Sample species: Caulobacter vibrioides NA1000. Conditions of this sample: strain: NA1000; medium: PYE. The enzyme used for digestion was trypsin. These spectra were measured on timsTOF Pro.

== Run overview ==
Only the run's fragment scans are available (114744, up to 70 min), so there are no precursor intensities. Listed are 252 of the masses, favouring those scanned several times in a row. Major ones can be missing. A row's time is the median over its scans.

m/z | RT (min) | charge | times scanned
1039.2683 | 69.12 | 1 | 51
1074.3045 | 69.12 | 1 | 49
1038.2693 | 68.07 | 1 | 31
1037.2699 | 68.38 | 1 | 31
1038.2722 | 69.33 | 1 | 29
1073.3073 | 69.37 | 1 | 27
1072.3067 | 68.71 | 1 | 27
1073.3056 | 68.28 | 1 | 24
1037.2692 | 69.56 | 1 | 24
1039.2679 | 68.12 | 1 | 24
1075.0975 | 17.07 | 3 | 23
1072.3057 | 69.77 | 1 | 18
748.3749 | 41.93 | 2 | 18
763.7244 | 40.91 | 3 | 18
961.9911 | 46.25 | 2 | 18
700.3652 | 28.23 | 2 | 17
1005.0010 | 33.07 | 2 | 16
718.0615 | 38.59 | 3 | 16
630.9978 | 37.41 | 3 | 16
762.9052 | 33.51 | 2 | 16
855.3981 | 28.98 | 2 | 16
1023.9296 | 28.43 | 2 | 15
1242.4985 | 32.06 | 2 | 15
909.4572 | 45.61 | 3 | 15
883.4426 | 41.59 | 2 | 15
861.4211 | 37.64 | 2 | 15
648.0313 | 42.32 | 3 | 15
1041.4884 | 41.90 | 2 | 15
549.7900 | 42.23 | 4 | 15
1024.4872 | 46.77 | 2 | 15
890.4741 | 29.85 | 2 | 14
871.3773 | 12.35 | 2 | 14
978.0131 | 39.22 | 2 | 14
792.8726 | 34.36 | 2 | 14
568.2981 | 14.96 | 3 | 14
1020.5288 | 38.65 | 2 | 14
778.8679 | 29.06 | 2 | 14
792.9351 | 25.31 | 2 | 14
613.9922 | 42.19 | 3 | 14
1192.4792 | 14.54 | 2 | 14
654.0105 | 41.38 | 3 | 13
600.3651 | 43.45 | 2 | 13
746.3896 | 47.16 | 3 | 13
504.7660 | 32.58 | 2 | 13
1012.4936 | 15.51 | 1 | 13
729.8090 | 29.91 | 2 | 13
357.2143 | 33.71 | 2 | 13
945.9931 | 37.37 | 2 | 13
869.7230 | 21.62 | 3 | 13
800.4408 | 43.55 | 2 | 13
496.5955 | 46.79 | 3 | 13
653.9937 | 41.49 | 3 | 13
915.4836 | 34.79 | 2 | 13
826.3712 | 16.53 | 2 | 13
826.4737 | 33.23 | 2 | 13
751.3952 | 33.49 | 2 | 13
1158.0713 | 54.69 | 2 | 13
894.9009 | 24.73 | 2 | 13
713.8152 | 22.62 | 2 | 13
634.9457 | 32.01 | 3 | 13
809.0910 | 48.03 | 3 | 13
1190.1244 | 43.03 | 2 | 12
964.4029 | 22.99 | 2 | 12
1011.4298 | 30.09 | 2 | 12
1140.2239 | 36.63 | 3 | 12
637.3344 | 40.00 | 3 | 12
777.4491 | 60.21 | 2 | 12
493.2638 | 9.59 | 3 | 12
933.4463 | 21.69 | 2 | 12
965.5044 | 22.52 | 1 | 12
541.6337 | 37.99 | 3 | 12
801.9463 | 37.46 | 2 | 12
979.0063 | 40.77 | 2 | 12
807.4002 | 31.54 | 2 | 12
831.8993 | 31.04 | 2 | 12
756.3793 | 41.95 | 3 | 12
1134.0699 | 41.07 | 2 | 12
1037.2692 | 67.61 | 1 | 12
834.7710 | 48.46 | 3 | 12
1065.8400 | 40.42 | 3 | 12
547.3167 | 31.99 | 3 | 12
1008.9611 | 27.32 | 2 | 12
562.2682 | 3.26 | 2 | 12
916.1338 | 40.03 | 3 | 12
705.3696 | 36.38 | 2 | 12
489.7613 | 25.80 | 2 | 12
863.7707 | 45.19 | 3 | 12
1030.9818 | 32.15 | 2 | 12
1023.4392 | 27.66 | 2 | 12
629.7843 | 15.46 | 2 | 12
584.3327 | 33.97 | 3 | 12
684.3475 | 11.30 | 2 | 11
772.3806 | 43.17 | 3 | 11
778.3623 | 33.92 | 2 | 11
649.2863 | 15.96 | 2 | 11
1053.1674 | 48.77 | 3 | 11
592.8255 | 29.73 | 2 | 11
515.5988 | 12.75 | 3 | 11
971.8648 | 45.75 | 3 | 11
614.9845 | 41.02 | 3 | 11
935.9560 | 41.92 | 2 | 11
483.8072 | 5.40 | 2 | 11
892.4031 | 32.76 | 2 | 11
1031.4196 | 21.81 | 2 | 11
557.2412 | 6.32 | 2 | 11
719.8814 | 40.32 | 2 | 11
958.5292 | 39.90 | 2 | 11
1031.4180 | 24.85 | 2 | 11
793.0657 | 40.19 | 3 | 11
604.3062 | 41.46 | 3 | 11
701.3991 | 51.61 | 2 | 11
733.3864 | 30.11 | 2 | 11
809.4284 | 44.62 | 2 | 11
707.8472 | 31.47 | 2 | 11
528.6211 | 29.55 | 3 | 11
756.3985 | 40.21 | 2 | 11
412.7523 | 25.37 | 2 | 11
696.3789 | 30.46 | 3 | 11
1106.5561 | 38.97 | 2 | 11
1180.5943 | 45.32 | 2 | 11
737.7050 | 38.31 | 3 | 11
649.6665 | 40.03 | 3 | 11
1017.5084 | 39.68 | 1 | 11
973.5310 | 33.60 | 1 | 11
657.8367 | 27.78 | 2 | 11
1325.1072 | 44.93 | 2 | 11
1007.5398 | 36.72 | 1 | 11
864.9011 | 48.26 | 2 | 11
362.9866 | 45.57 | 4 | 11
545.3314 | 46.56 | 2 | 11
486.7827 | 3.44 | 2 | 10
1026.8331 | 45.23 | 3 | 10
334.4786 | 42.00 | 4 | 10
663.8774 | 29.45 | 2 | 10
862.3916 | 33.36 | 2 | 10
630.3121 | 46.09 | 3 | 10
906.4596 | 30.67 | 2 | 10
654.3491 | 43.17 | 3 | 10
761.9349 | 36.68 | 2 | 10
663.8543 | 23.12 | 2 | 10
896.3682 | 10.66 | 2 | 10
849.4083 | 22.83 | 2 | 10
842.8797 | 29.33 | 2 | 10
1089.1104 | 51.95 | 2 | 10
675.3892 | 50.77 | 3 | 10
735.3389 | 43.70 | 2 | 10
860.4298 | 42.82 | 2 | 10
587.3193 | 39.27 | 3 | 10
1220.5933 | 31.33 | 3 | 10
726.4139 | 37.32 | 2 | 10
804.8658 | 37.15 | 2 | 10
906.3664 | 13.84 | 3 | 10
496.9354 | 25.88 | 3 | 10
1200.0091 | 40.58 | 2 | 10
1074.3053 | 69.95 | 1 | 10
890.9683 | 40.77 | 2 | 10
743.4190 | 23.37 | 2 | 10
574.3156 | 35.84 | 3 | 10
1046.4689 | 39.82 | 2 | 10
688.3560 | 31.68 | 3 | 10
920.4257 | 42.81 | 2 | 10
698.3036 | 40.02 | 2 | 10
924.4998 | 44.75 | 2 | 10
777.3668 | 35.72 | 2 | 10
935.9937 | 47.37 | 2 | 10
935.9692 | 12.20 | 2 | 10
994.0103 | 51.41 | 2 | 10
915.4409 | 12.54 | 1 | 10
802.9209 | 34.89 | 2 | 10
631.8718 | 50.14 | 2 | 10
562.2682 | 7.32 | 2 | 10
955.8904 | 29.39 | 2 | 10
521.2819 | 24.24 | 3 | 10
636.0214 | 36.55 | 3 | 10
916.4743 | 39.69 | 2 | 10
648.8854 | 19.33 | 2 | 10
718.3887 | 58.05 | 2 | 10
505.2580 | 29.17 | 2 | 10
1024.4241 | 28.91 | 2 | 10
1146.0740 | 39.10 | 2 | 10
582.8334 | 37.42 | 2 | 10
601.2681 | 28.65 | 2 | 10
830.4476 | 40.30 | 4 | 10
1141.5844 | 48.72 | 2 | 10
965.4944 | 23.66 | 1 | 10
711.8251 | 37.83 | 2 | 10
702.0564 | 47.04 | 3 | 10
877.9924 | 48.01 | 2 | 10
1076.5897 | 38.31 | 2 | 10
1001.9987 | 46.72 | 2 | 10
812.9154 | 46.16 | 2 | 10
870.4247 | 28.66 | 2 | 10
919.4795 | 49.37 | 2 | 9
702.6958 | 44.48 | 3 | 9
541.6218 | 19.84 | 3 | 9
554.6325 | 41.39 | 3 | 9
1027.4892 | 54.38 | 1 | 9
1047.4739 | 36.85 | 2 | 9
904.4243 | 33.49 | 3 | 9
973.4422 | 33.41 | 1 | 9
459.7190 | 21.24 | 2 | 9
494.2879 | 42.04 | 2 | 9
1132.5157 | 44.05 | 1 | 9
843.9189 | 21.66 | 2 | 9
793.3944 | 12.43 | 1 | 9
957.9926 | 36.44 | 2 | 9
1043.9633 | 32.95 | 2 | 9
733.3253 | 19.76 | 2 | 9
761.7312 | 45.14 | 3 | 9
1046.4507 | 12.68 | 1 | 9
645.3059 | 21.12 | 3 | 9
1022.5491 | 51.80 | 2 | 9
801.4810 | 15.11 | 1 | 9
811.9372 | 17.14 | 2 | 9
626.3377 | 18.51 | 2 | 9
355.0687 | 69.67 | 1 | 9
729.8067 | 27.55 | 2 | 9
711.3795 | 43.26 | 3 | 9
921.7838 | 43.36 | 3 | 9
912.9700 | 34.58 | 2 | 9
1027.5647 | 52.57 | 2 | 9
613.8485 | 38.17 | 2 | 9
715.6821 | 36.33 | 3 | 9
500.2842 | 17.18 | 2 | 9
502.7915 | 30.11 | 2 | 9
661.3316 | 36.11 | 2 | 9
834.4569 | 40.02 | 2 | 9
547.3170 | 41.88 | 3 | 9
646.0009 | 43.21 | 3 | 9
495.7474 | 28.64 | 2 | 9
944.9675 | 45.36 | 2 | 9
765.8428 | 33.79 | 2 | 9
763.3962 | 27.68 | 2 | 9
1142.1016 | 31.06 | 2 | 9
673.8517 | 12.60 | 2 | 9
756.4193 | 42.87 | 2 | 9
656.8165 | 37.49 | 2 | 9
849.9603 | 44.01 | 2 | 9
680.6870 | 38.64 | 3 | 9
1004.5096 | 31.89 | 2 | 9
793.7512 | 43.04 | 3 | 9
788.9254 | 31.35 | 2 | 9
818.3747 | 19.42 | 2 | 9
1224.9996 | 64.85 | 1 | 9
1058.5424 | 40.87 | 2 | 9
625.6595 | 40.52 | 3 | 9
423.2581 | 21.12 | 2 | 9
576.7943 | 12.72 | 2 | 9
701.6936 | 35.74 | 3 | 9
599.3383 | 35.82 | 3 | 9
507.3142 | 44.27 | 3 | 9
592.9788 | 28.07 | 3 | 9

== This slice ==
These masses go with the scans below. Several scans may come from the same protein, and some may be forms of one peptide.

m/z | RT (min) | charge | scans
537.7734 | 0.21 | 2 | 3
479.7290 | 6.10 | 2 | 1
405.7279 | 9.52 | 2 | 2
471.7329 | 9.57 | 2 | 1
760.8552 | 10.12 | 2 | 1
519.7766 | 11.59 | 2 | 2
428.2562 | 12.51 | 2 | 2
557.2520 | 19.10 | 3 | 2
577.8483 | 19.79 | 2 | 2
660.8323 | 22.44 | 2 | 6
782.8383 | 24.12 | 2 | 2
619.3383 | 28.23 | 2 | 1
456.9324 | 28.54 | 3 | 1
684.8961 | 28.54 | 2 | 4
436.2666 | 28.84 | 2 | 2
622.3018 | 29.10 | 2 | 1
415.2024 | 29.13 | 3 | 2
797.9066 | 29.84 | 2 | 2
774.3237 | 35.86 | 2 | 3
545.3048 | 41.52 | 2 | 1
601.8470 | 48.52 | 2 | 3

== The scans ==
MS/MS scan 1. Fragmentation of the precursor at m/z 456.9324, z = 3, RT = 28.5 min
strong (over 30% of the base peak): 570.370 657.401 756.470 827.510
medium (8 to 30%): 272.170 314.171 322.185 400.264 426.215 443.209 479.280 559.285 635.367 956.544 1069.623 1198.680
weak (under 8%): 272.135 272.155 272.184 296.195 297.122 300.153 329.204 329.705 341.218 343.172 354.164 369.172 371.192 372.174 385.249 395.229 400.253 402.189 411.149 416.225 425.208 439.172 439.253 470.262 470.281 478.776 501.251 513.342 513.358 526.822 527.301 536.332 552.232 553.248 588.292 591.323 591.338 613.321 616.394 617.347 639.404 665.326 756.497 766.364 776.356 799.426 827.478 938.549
Ions assigned:
- 272.170: y2
- 400.264: y3
- 513.358: y4
- 570.370: y5
- 657.401: y6
- 329.204: y6 2+
- 756.470: y7
- 827.510: y8
- 956.544: y9
- 478.776: y9 2+
- 1069.623: y10
- 1198.680: y11
- 635.367: y12 2+
- 300.153: b3
- 613.321: b6
- 799.426: b8
- 639.404: y6-H2O
- 938.549: y9-H2O
- 470.262: y9-NH3 2+
- 591.323: y11-NH3 2+
- 395.229: b4-H2O
- 272.155: a3
- 314.171: AEL internal
- 354.164: ELE-H2O internal
- 372.174: ELE internal
- 443.209: AELE internal
Peptide matches:
* VAELEAVSGIKPR - firm
Protein: GTPase Obg/CgtA (cgtA, B8GYI7)

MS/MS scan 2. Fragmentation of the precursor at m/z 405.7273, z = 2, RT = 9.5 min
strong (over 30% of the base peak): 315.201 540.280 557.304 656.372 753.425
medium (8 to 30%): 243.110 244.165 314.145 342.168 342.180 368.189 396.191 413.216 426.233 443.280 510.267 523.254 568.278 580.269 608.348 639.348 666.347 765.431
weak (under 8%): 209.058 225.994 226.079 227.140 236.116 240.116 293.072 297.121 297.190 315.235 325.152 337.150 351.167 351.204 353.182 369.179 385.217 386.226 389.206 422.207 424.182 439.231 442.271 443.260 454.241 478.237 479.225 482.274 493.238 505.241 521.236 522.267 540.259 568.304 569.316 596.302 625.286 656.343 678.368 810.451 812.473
Ions assigned:
- 244.165: y2
- 315.201: y3
- 443.260: y4
- 557.304: y5
- 656.372: y6
- 753.425: y7
- 368.189: b4
- 227.140: y2-NH3
- 297.190: y3-H2O
- 426.233: y4-NH3
- 540.280: y5-NH3
- 639.348: y6-NH3
- 351.167: b4-NH3
- 478.237: b5-H2O
- 479.225: b5-NH3
- 243.110: NQ internal
- 314.145: NQA internal
- 413.216: VNQA internal
- 439.231: PVNQ internal
- 510.267: PVNQA internal
Peptide matches:
* GPVNQAPK - firm
Protein: GTPase Obg/CgtA (cgtA, B8GYI7)

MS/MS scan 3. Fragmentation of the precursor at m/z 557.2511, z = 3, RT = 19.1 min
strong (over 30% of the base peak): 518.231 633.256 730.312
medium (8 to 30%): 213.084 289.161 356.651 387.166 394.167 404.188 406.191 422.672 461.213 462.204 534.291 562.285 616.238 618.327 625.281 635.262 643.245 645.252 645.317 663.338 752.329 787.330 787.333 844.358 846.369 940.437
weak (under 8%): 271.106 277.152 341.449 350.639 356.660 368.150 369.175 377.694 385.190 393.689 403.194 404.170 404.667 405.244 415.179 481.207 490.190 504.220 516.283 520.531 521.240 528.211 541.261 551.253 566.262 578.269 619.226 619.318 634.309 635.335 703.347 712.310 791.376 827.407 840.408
Ions assigned:
- 289.161: y3
- 404.188: y4
- 461.213: y5
- 518.231: y6
- 633.256: y7
- 730.312: y8
- 787.333: y9
- 394.167: y9 2+
- 844.358: y10
- 504.220: y11 2+
- 625.281: y13 2+
- 534.291: b4
- 663.338: b5
- 940.437: b8
- 387.166: y4-NH3
- 616.238: y7-NH3
- 712.310: y8-H2O
- 356.651: y8-H2O 2+
- 403.194: b3-H2O
- 516.283: b4-H2O
- 645.317: b5-H2O
- 462.204: b8-NH3 2+
- 635.335: a5
- 551.253: p-H2O 3+
- 277.152: YI internal
Peptide matches:
* EKYIEYGGPDGGDGGR - firm
Protein: GTPase Obg/CgtA (cgtA, B8GYI7)

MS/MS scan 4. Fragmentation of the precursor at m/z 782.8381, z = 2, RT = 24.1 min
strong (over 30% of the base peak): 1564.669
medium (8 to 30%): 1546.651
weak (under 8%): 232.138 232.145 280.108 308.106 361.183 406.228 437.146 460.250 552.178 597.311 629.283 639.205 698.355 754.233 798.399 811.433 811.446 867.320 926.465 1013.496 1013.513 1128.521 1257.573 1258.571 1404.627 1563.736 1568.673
Ions assigned:
- 232.138: y2
- 361.183: y3
- 460.250: y4
- 597.311: y5
- 698.355: y6
- 811.446: y7
- 406.228: y7 2+
- 926.465: y8
- 1013.496: y9
- 1128.521: y10
- 1257.573: y11
- 629.283: y11 2+
- 1404.627: y12
- 308.106: b2
- 437.146: b3
- 552.178: b4
- 639.205: b5
- 754.233: b6
- 867.320: b7
- 280.108: a2
- 1564.669: p
- 1258.571: y11 isotope
Peptide matches:
* C[+57.0215]FEDSDITHVEGR - firm
Protein: Ribosome-binding ATPase YchF (ychF, A0A0H3C709)

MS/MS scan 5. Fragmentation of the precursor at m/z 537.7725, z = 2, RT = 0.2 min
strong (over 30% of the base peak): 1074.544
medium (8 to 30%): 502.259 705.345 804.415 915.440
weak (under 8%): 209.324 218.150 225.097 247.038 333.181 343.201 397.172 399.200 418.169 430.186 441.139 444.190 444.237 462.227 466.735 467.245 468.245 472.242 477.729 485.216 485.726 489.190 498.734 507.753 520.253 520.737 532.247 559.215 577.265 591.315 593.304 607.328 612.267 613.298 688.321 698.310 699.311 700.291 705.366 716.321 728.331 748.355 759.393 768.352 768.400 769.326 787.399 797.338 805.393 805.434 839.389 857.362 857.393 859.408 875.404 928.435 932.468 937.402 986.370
Ions assigned:
- 218.150: y2
- 333.181: y3
- 462.227: y4
- 705.345: y6
- 804.415: y7
- 932.468: y8
- 466.735: y8 2+
- 502.259: y9 2+
- 857.393: b8
- 928.435: b9
- 688.321: y6-NH3
- 787.399: y7-NH3
- 915.440: y8-NH3
- 839.389: b8-H2O
- 1074.544: p
- 343.201: VDK internal
- 472.242: VDKE internal
Peptide matches:
* AAQVDKEDAK - firm
Protein: Ribosome-binding ATPase YchF (ychF, A0A0H3C709)

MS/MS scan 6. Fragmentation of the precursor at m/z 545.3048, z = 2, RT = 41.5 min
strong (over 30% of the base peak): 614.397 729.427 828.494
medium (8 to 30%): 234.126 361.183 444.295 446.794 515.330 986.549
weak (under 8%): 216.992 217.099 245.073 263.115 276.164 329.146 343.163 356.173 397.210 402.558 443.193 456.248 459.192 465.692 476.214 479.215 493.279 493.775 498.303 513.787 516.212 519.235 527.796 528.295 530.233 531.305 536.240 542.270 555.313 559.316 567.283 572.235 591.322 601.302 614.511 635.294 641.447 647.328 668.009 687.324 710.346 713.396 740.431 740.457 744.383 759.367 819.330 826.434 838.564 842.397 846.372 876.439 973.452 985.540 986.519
Ions assigned:
- 444.295: y4
- 515.330: y5
- 614.397: y6
- 729.427: y7
- 828.494: y8
- 361.183: b3
- 476.214: b4
- 498.303: y5-NH3
- 459.192: b4-NH3
- 234.126: a2
- 343.163: DVAG internal
Peptide matches:
* NFVDVAGLVR - firm
Protein: Ribosome-binding ATPase YchF (ychF, A0A0H3C709)

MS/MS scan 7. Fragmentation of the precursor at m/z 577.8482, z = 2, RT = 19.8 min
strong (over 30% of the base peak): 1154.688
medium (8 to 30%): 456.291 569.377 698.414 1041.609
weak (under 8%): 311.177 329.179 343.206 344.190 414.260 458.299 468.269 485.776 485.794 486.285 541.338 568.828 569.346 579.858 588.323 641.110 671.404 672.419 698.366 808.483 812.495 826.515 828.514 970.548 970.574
Ions assigned:
- 343.206: y3
- 456.291: y4
- 569.377: y5
- 698.414: y6
- 826.515: y7
- 970.574: y9
- 485.794: y9 2+
- 1041.609: y10
- 329.179: b4
- 812.495: b8
- 311.177: b4-H2O
- 1154.688: p
Peptide matches:
* IAGSKEIIPAR - firm
Protein: Ribosome-binding ATPase YchF (ychF, A0A0H3C709)

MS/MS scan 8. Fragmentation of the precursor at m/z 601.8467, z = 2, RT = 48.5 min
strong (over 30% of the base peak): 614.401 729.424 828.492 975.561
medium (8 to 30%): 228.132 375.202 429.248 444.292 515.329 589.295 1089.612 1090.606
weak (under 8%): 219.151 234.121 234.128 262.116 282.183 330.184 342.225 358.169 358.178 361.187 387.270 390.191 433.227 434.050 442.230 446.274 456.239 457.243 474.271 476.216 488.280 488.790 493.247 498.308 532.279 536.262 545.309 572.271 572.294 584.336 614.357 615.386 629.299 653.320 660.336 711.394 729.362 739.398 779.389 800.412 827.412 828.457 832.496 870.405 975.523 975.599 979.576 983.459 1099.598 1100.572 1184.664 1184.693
Against scan 6, the neutral mass is about 113.08 Da heavier. The peaks in common include scan 6's y4, y5, y6, y7 and y8. Moved by the same mass: scan 6's b3 to 474.271 (b4 here), b4 to 589.295 (b5 here).
Ions assigned:
- 387.270: y3
- 444.292: y4
- 515.329: y5
- 614.401: y6
- 729.424: y7
- 828.492: y8
- 975.561: y9
- 488.280: y9 2+
- 1089.612: y10
- 545.309: y10 2+
- 228.132: b2
- 375.202: b3
- 474.271: b4
- 589.295: b5
- 358.178: b3-NH3
- 457.243: b4-NH3
- 572.271: b5-NH3
- 446.274: a4
- 262.116: NF internal
- 361.187: NFV internal
- 476.216: NFVD internal
- 1090.606: y10 isotope
Peptide matches:
* INFVDVAGLVR - firm
Protein: Ribosome-binding ATPase YchF (ychF, A0A0H3C709)

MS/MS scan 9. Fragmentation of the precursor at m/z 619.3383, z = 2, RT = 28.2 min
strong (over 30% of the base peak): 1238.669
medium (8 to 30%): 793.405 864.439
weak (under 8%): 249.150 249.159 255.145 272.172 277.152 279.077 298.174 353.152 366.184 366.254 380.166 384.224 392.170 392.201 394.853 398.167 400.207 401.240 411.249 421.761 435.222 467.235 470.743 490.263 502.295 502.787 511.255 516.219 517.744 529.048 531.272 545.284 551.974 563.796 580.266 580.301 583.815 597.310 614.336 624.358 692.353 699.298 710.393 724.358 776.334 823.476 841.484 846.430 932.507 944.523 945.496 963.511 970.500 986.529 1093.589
Ions assigned:
- 272.172: y2
- 614.336: y5
- 502.295: y8 2+
- 583.815: y9 2+
- 398.167: b3
- 511.255: b4
- 255.145: y2-NH3
- 411.249: y3-NH3
- 597.310: y5-NH3
- 710.393: y6-NH3
- 823.476: y7-NH3
- 986.529: y8-NH3
- 380.166: b3-H2O
Peptide matches:
* AYYLLGERPR - firm
Protein: Transcriptional regulator of stalk biogenesis staR (staR, A0A0H3C9J9)

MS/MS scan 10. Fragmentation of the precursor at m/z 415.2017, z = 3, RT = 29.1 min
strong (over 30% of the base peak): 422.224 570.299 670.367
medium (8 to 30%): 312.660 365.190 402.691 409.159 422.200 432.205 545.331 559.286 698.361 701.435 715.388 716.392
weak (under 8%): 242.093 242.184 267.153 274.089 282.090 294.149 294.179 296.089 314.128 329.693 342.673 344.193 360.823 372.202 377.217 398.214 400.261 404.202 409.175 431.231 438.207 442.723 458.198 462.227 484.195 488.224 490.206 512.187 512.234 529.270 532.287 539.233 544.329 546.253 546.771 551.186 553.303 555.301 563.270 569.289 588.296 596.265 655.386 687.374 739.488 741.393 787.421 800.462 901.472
Ions assigned:
- 294.179: y2
- 544.329: y4
- 329.693: y5 2+
- 715.388: y6
- 901.472: y7
- 698.361: y6-NH3
- 442.723: y7-NH3 2+
- 512.187: b6-NH3
Peptide matches:
* GGNGGWGNLHFK - good
Protein: GTPase Obg/CgtA (cgtA, B8GYI7)

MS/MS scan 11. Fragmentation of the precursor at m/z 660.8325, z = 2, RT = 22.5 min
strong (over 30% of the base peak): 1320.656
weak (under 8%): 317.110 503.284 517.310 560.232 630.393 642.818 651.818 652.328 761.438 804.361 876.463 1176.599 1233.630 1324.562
Ions assigned:
- 517.310: y4
- 630.393: y5
- 761.438: y6
- 876.463: y7
- 1176.599: y10
- 1233.630: y11
- 317.110: b4
- 560.232: b6
- 804.361: b8
- 652.328: p-NH3 2+
- 1320.656: p
Peptide matches:
* SGGDKDMIQTLR - firm
Protein: Ribosome-binding ATPase YchF (ychF, A0A0H3C709)

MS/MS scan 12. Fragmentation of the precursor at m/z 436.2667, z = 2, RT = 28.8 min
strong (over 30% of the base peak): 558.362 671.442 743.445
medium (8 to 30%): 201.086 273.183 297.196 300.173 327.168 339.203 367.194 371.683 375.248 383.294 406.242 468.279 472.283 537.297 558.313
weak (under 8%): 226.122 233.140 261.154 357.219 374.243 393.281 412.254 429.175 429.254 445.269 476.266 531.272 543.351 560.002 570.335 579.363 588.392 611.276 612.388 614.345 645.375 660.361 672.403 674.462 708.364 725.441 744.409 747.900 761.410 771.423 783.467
Ions assigned:
- 261.154: y2
- 374.243: y3
- 445.269: y4
- 558.362: y5
- 671.442: y6
- 201.086: b2
- 357.219: y3-NH3
- 783.467: y7-NH3
- 412.254: LALN internal
Peptide matches:
* AEILALNK - firm
Protein: GTPase Obg/CgtA (cgtA, B8GYI7)

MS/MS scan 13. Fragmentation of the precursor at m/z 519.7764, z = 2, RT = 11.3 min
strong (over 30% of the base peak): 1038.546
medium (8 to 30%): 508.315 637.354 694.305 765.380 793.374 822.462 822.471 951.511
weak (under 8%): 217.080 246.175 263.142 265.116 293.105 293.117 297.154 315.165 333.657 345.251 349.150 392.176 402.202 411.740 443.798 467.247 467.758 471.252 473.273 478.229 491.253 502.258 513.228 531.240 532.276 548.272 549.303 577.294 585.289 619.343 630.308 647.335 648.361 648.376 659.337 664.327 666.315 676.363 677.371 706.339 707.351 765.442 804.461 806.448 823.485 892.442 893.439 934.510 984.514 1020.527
Ions assigned:
- 345.251: y3
- 508.315: y4
- 637.354: y5
- 765.442: y6
- 822.471: y7
- 411.740: y7 2+
- 951.511: y8
- 217.080: b2
- 402.202: b4
- 531.240: b5
- 694.305: b6
- 793.374: b7
- 892.442: b8
- 619.343: y5-H2O
- 804.461: y7-H2O
- 513.228: b5-H2O
- 765.380: a7
- 1038.546: p
- 297.154: EGK-H2O internal
- 315.165: EGK internal
- 478.229: GKEY internal
- 491.253: EYVV internal
- 893.439: b8 isotope
Peptide matches:
* SEGKEYVVK - firm
Protein: Ribosome-binding ATPase YchF (ychF, A0A0H3C709)

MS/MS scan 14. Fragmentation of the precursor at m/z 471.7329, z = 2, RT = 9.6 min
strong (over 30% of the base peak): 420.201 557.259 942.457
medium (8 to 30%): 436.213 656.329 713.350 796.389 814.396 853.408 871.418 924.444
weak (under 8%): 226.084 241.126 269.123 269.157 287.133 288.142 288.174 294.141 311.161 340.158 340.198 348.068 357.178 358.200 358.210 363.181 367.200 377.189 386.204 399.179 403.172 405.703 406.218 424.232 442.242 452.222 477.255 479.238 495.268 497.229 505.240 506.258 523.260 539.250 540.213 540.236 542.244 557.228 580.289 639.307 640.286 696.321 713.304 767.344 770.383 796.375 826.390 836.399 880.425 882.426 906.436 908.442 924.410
Ions assigned:
- 363.181: y3
- 420.201: y4
- 557.259: y5
- 656.329: y6
- 713.350: y7
- 357.178: y7 2+
- 814.396: y8
- 871.418: y9
- 436.213: y9 2+
- 287.133: b4
- 386.204: b5
- 523.260: b6
- 403.172: y4-NH3
- 540.236: y5-NH3
- 639.307: y6-NH3
- 696.321: y7-NH3
- 796.389: y8-H2O
- 853.408: y9-H2O
- 269.123: b4-H2O
- 358.210: a5
- 495.268: a6
- 942.457: p
Peptide matches:
* AGTGVHGMGR - firm
Protein: GTPase Obg/CgtA (cgtA, B8GYI7)

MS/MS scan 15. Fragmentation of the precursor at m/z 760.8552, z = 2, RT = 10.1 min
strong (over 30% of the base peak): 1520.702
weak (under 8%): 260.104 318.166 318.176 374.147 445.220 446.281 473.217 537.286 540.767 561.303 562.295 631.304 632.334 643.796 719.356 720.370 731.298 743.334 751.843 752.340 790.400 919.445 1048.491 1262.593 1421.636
Ions assigned:
- 318.176: y3
- 561.303: y5
- 632.334: y6
- 719.356: y7
- 790.400: y8
- 919.445: y9
- 1048.491: y10
- 631.304: y12 2+
- 1421.636: y13
- 260.104: b2
- 374.147: b3
- 473.217: b4
- 731.298: b6
- 445.220: a4
- 751.843: p-H2O 2+
- 752.340: p-NH3 2+
- 1520.702: p
Peptide matches:
* VC[+57.0215]NVEEASADKGNK - firm
Protein: Ribosome-binding ATPase YchF (ychF, A0A0H3C709)

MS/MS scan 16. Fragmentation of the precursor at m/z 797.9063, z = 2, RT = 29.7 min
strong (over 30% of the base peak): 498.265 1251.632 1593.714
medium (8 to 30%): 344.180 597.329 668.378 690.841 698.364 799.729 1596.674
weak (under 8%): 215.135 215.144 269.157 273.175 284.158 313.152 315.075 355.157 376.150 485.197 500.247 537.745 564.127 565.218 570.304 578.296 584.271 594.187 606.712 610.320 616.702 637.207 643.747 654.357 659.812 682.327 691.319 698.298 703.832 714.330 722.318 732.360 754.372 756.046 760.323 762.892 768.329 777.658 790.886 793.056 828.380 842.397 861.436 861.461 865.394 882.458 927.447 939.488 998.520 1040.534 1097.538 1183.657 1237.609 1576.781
Ions assigned:
- 498.265: y4
- 597.329: y5
- 668.378: y6
- 882.458: y8
- 939.488: y9
- 1040.534: y10
- 1251.632: y12
- 690.841: y13 2+
- 215.135: b2
- 344.180: b3
- 828.380: b8
- 927.447: b9
- 1097.538: b11
- 682.327: y13-NH3 2+
- 313.152: PNT internal
- 485.197: PNTGD internal
Peptide matches:
* TIEPNTGDVAVPEPR - firm
Protein: Ribosome-binding ATPase YchF (ychF, A0A0H3C709)

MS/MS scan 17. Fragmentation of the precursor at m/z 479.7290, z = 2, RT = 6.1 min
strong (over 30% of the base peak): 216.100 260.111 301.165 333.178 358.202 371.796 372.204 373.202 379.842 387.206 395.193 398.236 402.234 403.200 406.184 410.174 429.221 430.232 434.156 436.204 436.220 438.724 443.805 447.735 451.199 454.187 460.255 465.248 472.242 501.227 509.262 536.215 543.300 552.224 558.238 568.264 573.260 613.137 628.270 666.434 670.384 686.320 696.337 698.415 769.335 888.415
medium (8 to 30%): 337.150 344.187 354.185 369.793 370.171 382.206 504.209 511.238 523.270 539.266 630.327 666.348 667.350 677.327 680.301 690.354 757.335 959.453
Relative to scan 14, the neutral mass is about 15.99 Da heavier. Recurring here: that scan's b6. Moved by the same mass: that scan's y4 to 436.204, y5 to 573.260.
Ions assigned:
- 436.204: y4
- 573.260: y5
- 523.270: b6
Peptide matches:
* AGTGVHGM[+15.9949]GR - tentative
Protein: GTPase Obg/CgtA (cgtA, B8GYI7), if the peptide is right

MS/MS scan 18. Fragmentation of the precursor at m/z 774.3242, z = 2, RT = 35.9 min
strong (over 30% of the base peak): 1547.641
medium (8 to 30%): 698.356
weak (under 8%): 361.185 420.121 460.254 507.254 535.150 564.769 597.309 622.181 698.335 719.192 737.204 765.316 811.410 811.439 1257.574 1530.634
Against scan 4, the neutral mass is about 17.03 Da lighter. Shared peaks include scan 4's y3, y4, y5, y6, y7 and y11. Moved by the same mass: that scan's b3 to 420.121, b4 to 535.150, b5 to 622.181, b6 to 737.204.
Ions assigned:
- 361.185: y3
- 460.254: y4
- 597.309: y5
- 698.356: y6
- 811.439: y7
- 507.254: y9 2+
- 564.769: y10 2+
- 1257.574: y11
- 420.121: b3
- 535.150: b4
- 622.181: b5
- 737.204: b6
- 719.192: b6-H2O
- 765.316: p-H2O 2+
- 1547.641: p
Peptide matches:
* C[+39.9949]FEDSDITHVEGR - fair
Protein: Ribosome-binding ATPase YchF (ychF, A0A0H3C709), if the peptide is right

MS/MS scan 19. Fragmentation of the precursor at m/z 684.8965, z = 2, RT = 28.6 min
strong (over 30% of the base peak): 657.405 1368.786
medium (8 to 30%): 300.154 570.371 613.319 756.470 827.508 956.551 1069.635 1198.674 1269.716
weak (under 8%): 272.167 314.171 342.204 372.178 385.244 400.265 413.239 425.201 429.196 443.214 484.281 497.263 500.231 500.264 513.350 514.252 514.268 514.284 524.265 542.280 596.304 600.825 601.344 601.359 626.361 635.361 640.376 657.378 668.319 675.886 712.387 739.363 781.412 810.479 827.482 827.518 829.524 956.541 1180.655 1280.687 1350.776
The same neutral mass as scan 1, in a different charge state and at about the same time. Shared peaks include that scan's y5, y6, y7, y8, y9, y10, y11 and y12 2+.
Ions assigned:
- 400.265: y3
- 513.350: y4
- 570.371: y5
- 657.405: y6
- 756.470: y7
- 827.508: y8
- 956.551: y9
- 1069.635: y10
- 1198.674: y11
- 1269.716: y12
- 635.361: y12 2+
- 300.154: b3
- 413.239: b4
- 542.280: b5
- 613.319: b6
- 712.387: b7
- 640.376: y6-NH3
- 810.479: y8-NH3
- 626.361: y12-H2O 2+
- 524.265: b5-H2O
- 781.412: b8-H2O
- 385.244: a4
- 514.284: a5
- 675.886: p-H2O 2+
- 1368.786: p
- 314.171: AEL internal
- 372.178: ELE internal
- 443.214: AELE internal
Peptide matches:
* VAELEAVSGIKPR - firm
Protein: GTPase Obg/CgtA (cgtA, B8GYI7)

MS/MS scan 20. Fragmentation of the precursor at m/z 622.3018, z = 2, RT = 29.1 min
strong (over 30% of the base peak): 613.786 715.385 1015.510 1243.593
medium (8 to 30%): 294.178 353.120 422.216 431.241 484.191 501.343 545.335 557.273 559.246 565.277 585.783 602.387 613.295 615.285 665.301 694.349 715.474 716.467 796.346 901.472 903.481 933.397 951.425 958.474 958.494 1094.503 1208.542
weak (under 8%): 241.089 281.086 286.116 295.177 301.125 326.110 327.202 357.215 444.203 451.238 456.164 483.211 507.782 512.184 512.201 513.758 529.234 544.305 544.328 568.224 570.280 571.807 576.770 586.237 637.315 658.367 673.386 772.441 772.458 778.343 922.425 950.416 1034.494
The same neutral mass as scan 10, at another charge and at about the same time. Shared peaks include that scan's y2, y4, y6 and y7.
Ions assigned:
- 294.178: y2
- 431.241: y3
- 544.328: y4
- 658.367: y5
- 715.385: y6
- 901.472: y7
- 451.238: y7 2+
- 958.494: y8
- 1015.510: y9
- 565.277: y10 2+
- 286.116: b4
- 586.237: b7
- 950.416: b10
- 326.110: b5-NH3
- 512.184: b6-NH3
- 568.224: b7-H2O
- 796.346: b9-NH3
- 933.397: b10-NH3
- 922.425: a10
- 613.295: p-H2O 2+
- 613.786: p-NH3 2+
- 1243.593: p
- 422.216: GNLH internal
- 951.425: b10 isotope
Peptide matches:
* GGNGGWGNLHFK - firm
Protein: GTPase Obg/CgtA (cgtA, B8GYI7)

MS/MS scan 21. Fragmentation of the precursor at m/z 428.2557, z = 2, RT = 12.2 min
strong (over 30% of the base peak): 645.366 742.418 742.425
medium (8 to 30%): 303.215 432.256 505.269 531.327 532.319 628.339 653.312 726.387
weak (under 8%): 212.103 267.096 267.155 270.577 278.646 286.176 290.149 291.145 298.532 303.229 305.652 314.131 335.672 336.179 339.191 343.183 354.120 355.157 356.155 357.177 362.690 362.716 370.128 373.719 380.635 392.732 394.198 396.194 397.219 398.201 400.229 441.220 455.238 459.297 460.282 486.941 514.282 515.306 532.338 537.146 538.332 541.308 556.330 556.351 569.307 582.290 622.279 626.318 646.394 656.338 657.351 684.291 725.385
Ions assigned:
- 303.215: y2
- 432.256: y3
- 531.327: y4
- 645.366: y5
- 742.418: y6
- 628.339: y5-NH3
- 725.385: y6-NH3
- 212.103: PN internal
Peptide matches:
* LPNVEKR - firm
Protein: Ribosome-binding ATPase YchF (ychF, A0A0H3C709)

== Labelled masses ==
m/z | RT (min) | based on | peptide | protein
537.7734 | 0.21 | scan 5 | AAQVDKEDAK | ychF
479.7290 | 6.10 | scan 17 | AGTGVHGM[+15.9949]GR (uncertain) | cgtA, if the peptide is right
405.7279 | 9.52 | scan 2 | GPVNQAPK | cgtA
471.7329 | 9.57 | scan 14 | AGTGVHGMGR | cgtA
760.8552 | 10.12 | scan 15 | VC[+57.0215]NVEEASADKGNK | ychF
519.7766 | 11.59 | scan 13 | SEGKEYVVK | ychF
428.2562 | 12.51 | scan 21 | LPNVEKR | ychF
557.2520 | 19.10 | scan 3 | EKYIEYGGPDGGDGGR | cgtA
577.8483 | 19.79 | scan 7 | IAGSKEIIPAR | ychF
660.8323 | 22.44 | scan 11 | SGGDKDMIQTLR | ychF
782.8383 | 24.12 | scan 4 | C[+57.0215]FEDSDITHVEGR | ychF
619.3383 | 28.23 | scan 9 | AYYLLGERPR | staR
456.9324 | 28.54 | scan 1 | VAELEAVSGIKPR | cgtA
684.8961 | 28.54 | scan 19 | VAELEAVSGIKPR | cgtA
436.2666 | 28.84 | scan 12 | AEILALNK | cgtA
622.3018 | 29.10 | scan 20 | GGNGGWGNLHFK | cgtA
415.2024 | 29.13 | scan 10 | GGNGGWGNLHFK | cgtA
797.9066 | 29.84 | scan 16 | TIEPNTGDVAVPEPR | ychF
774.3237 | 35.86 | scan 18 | C[+39.9949]FEDSDITHVEGR (uncertain) | ychF, if the peptide is right
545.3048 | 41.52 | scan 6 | NFVDVAGLVR | ychF
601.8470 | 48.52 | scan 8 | INFVDVAGLVR | ychF

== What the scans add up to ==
- Scans 1, 2, 3, 10, 12, 14, 19 and 20: 6 peptides of GTPase Obg/CgtA (cgtA, B8GYI7). These scans cover residues 26-41, 67-76, 120-139, 274-281 and 294-306 of its 354 residues. Scan 17 may belong here too.
- Scans 4, 5, 6, 7, 8, 11, 13, 15, 16 and 21: 10 peptides of Ribosome-binding ATPase YchF (ychF, A0A0H3C709). These scans cover residues 37-51, 58-79, 107-119, 145-151, 154-165, 182-191, 207-220 and 347-355 of its 366 residues. Scan 18 may belong here too.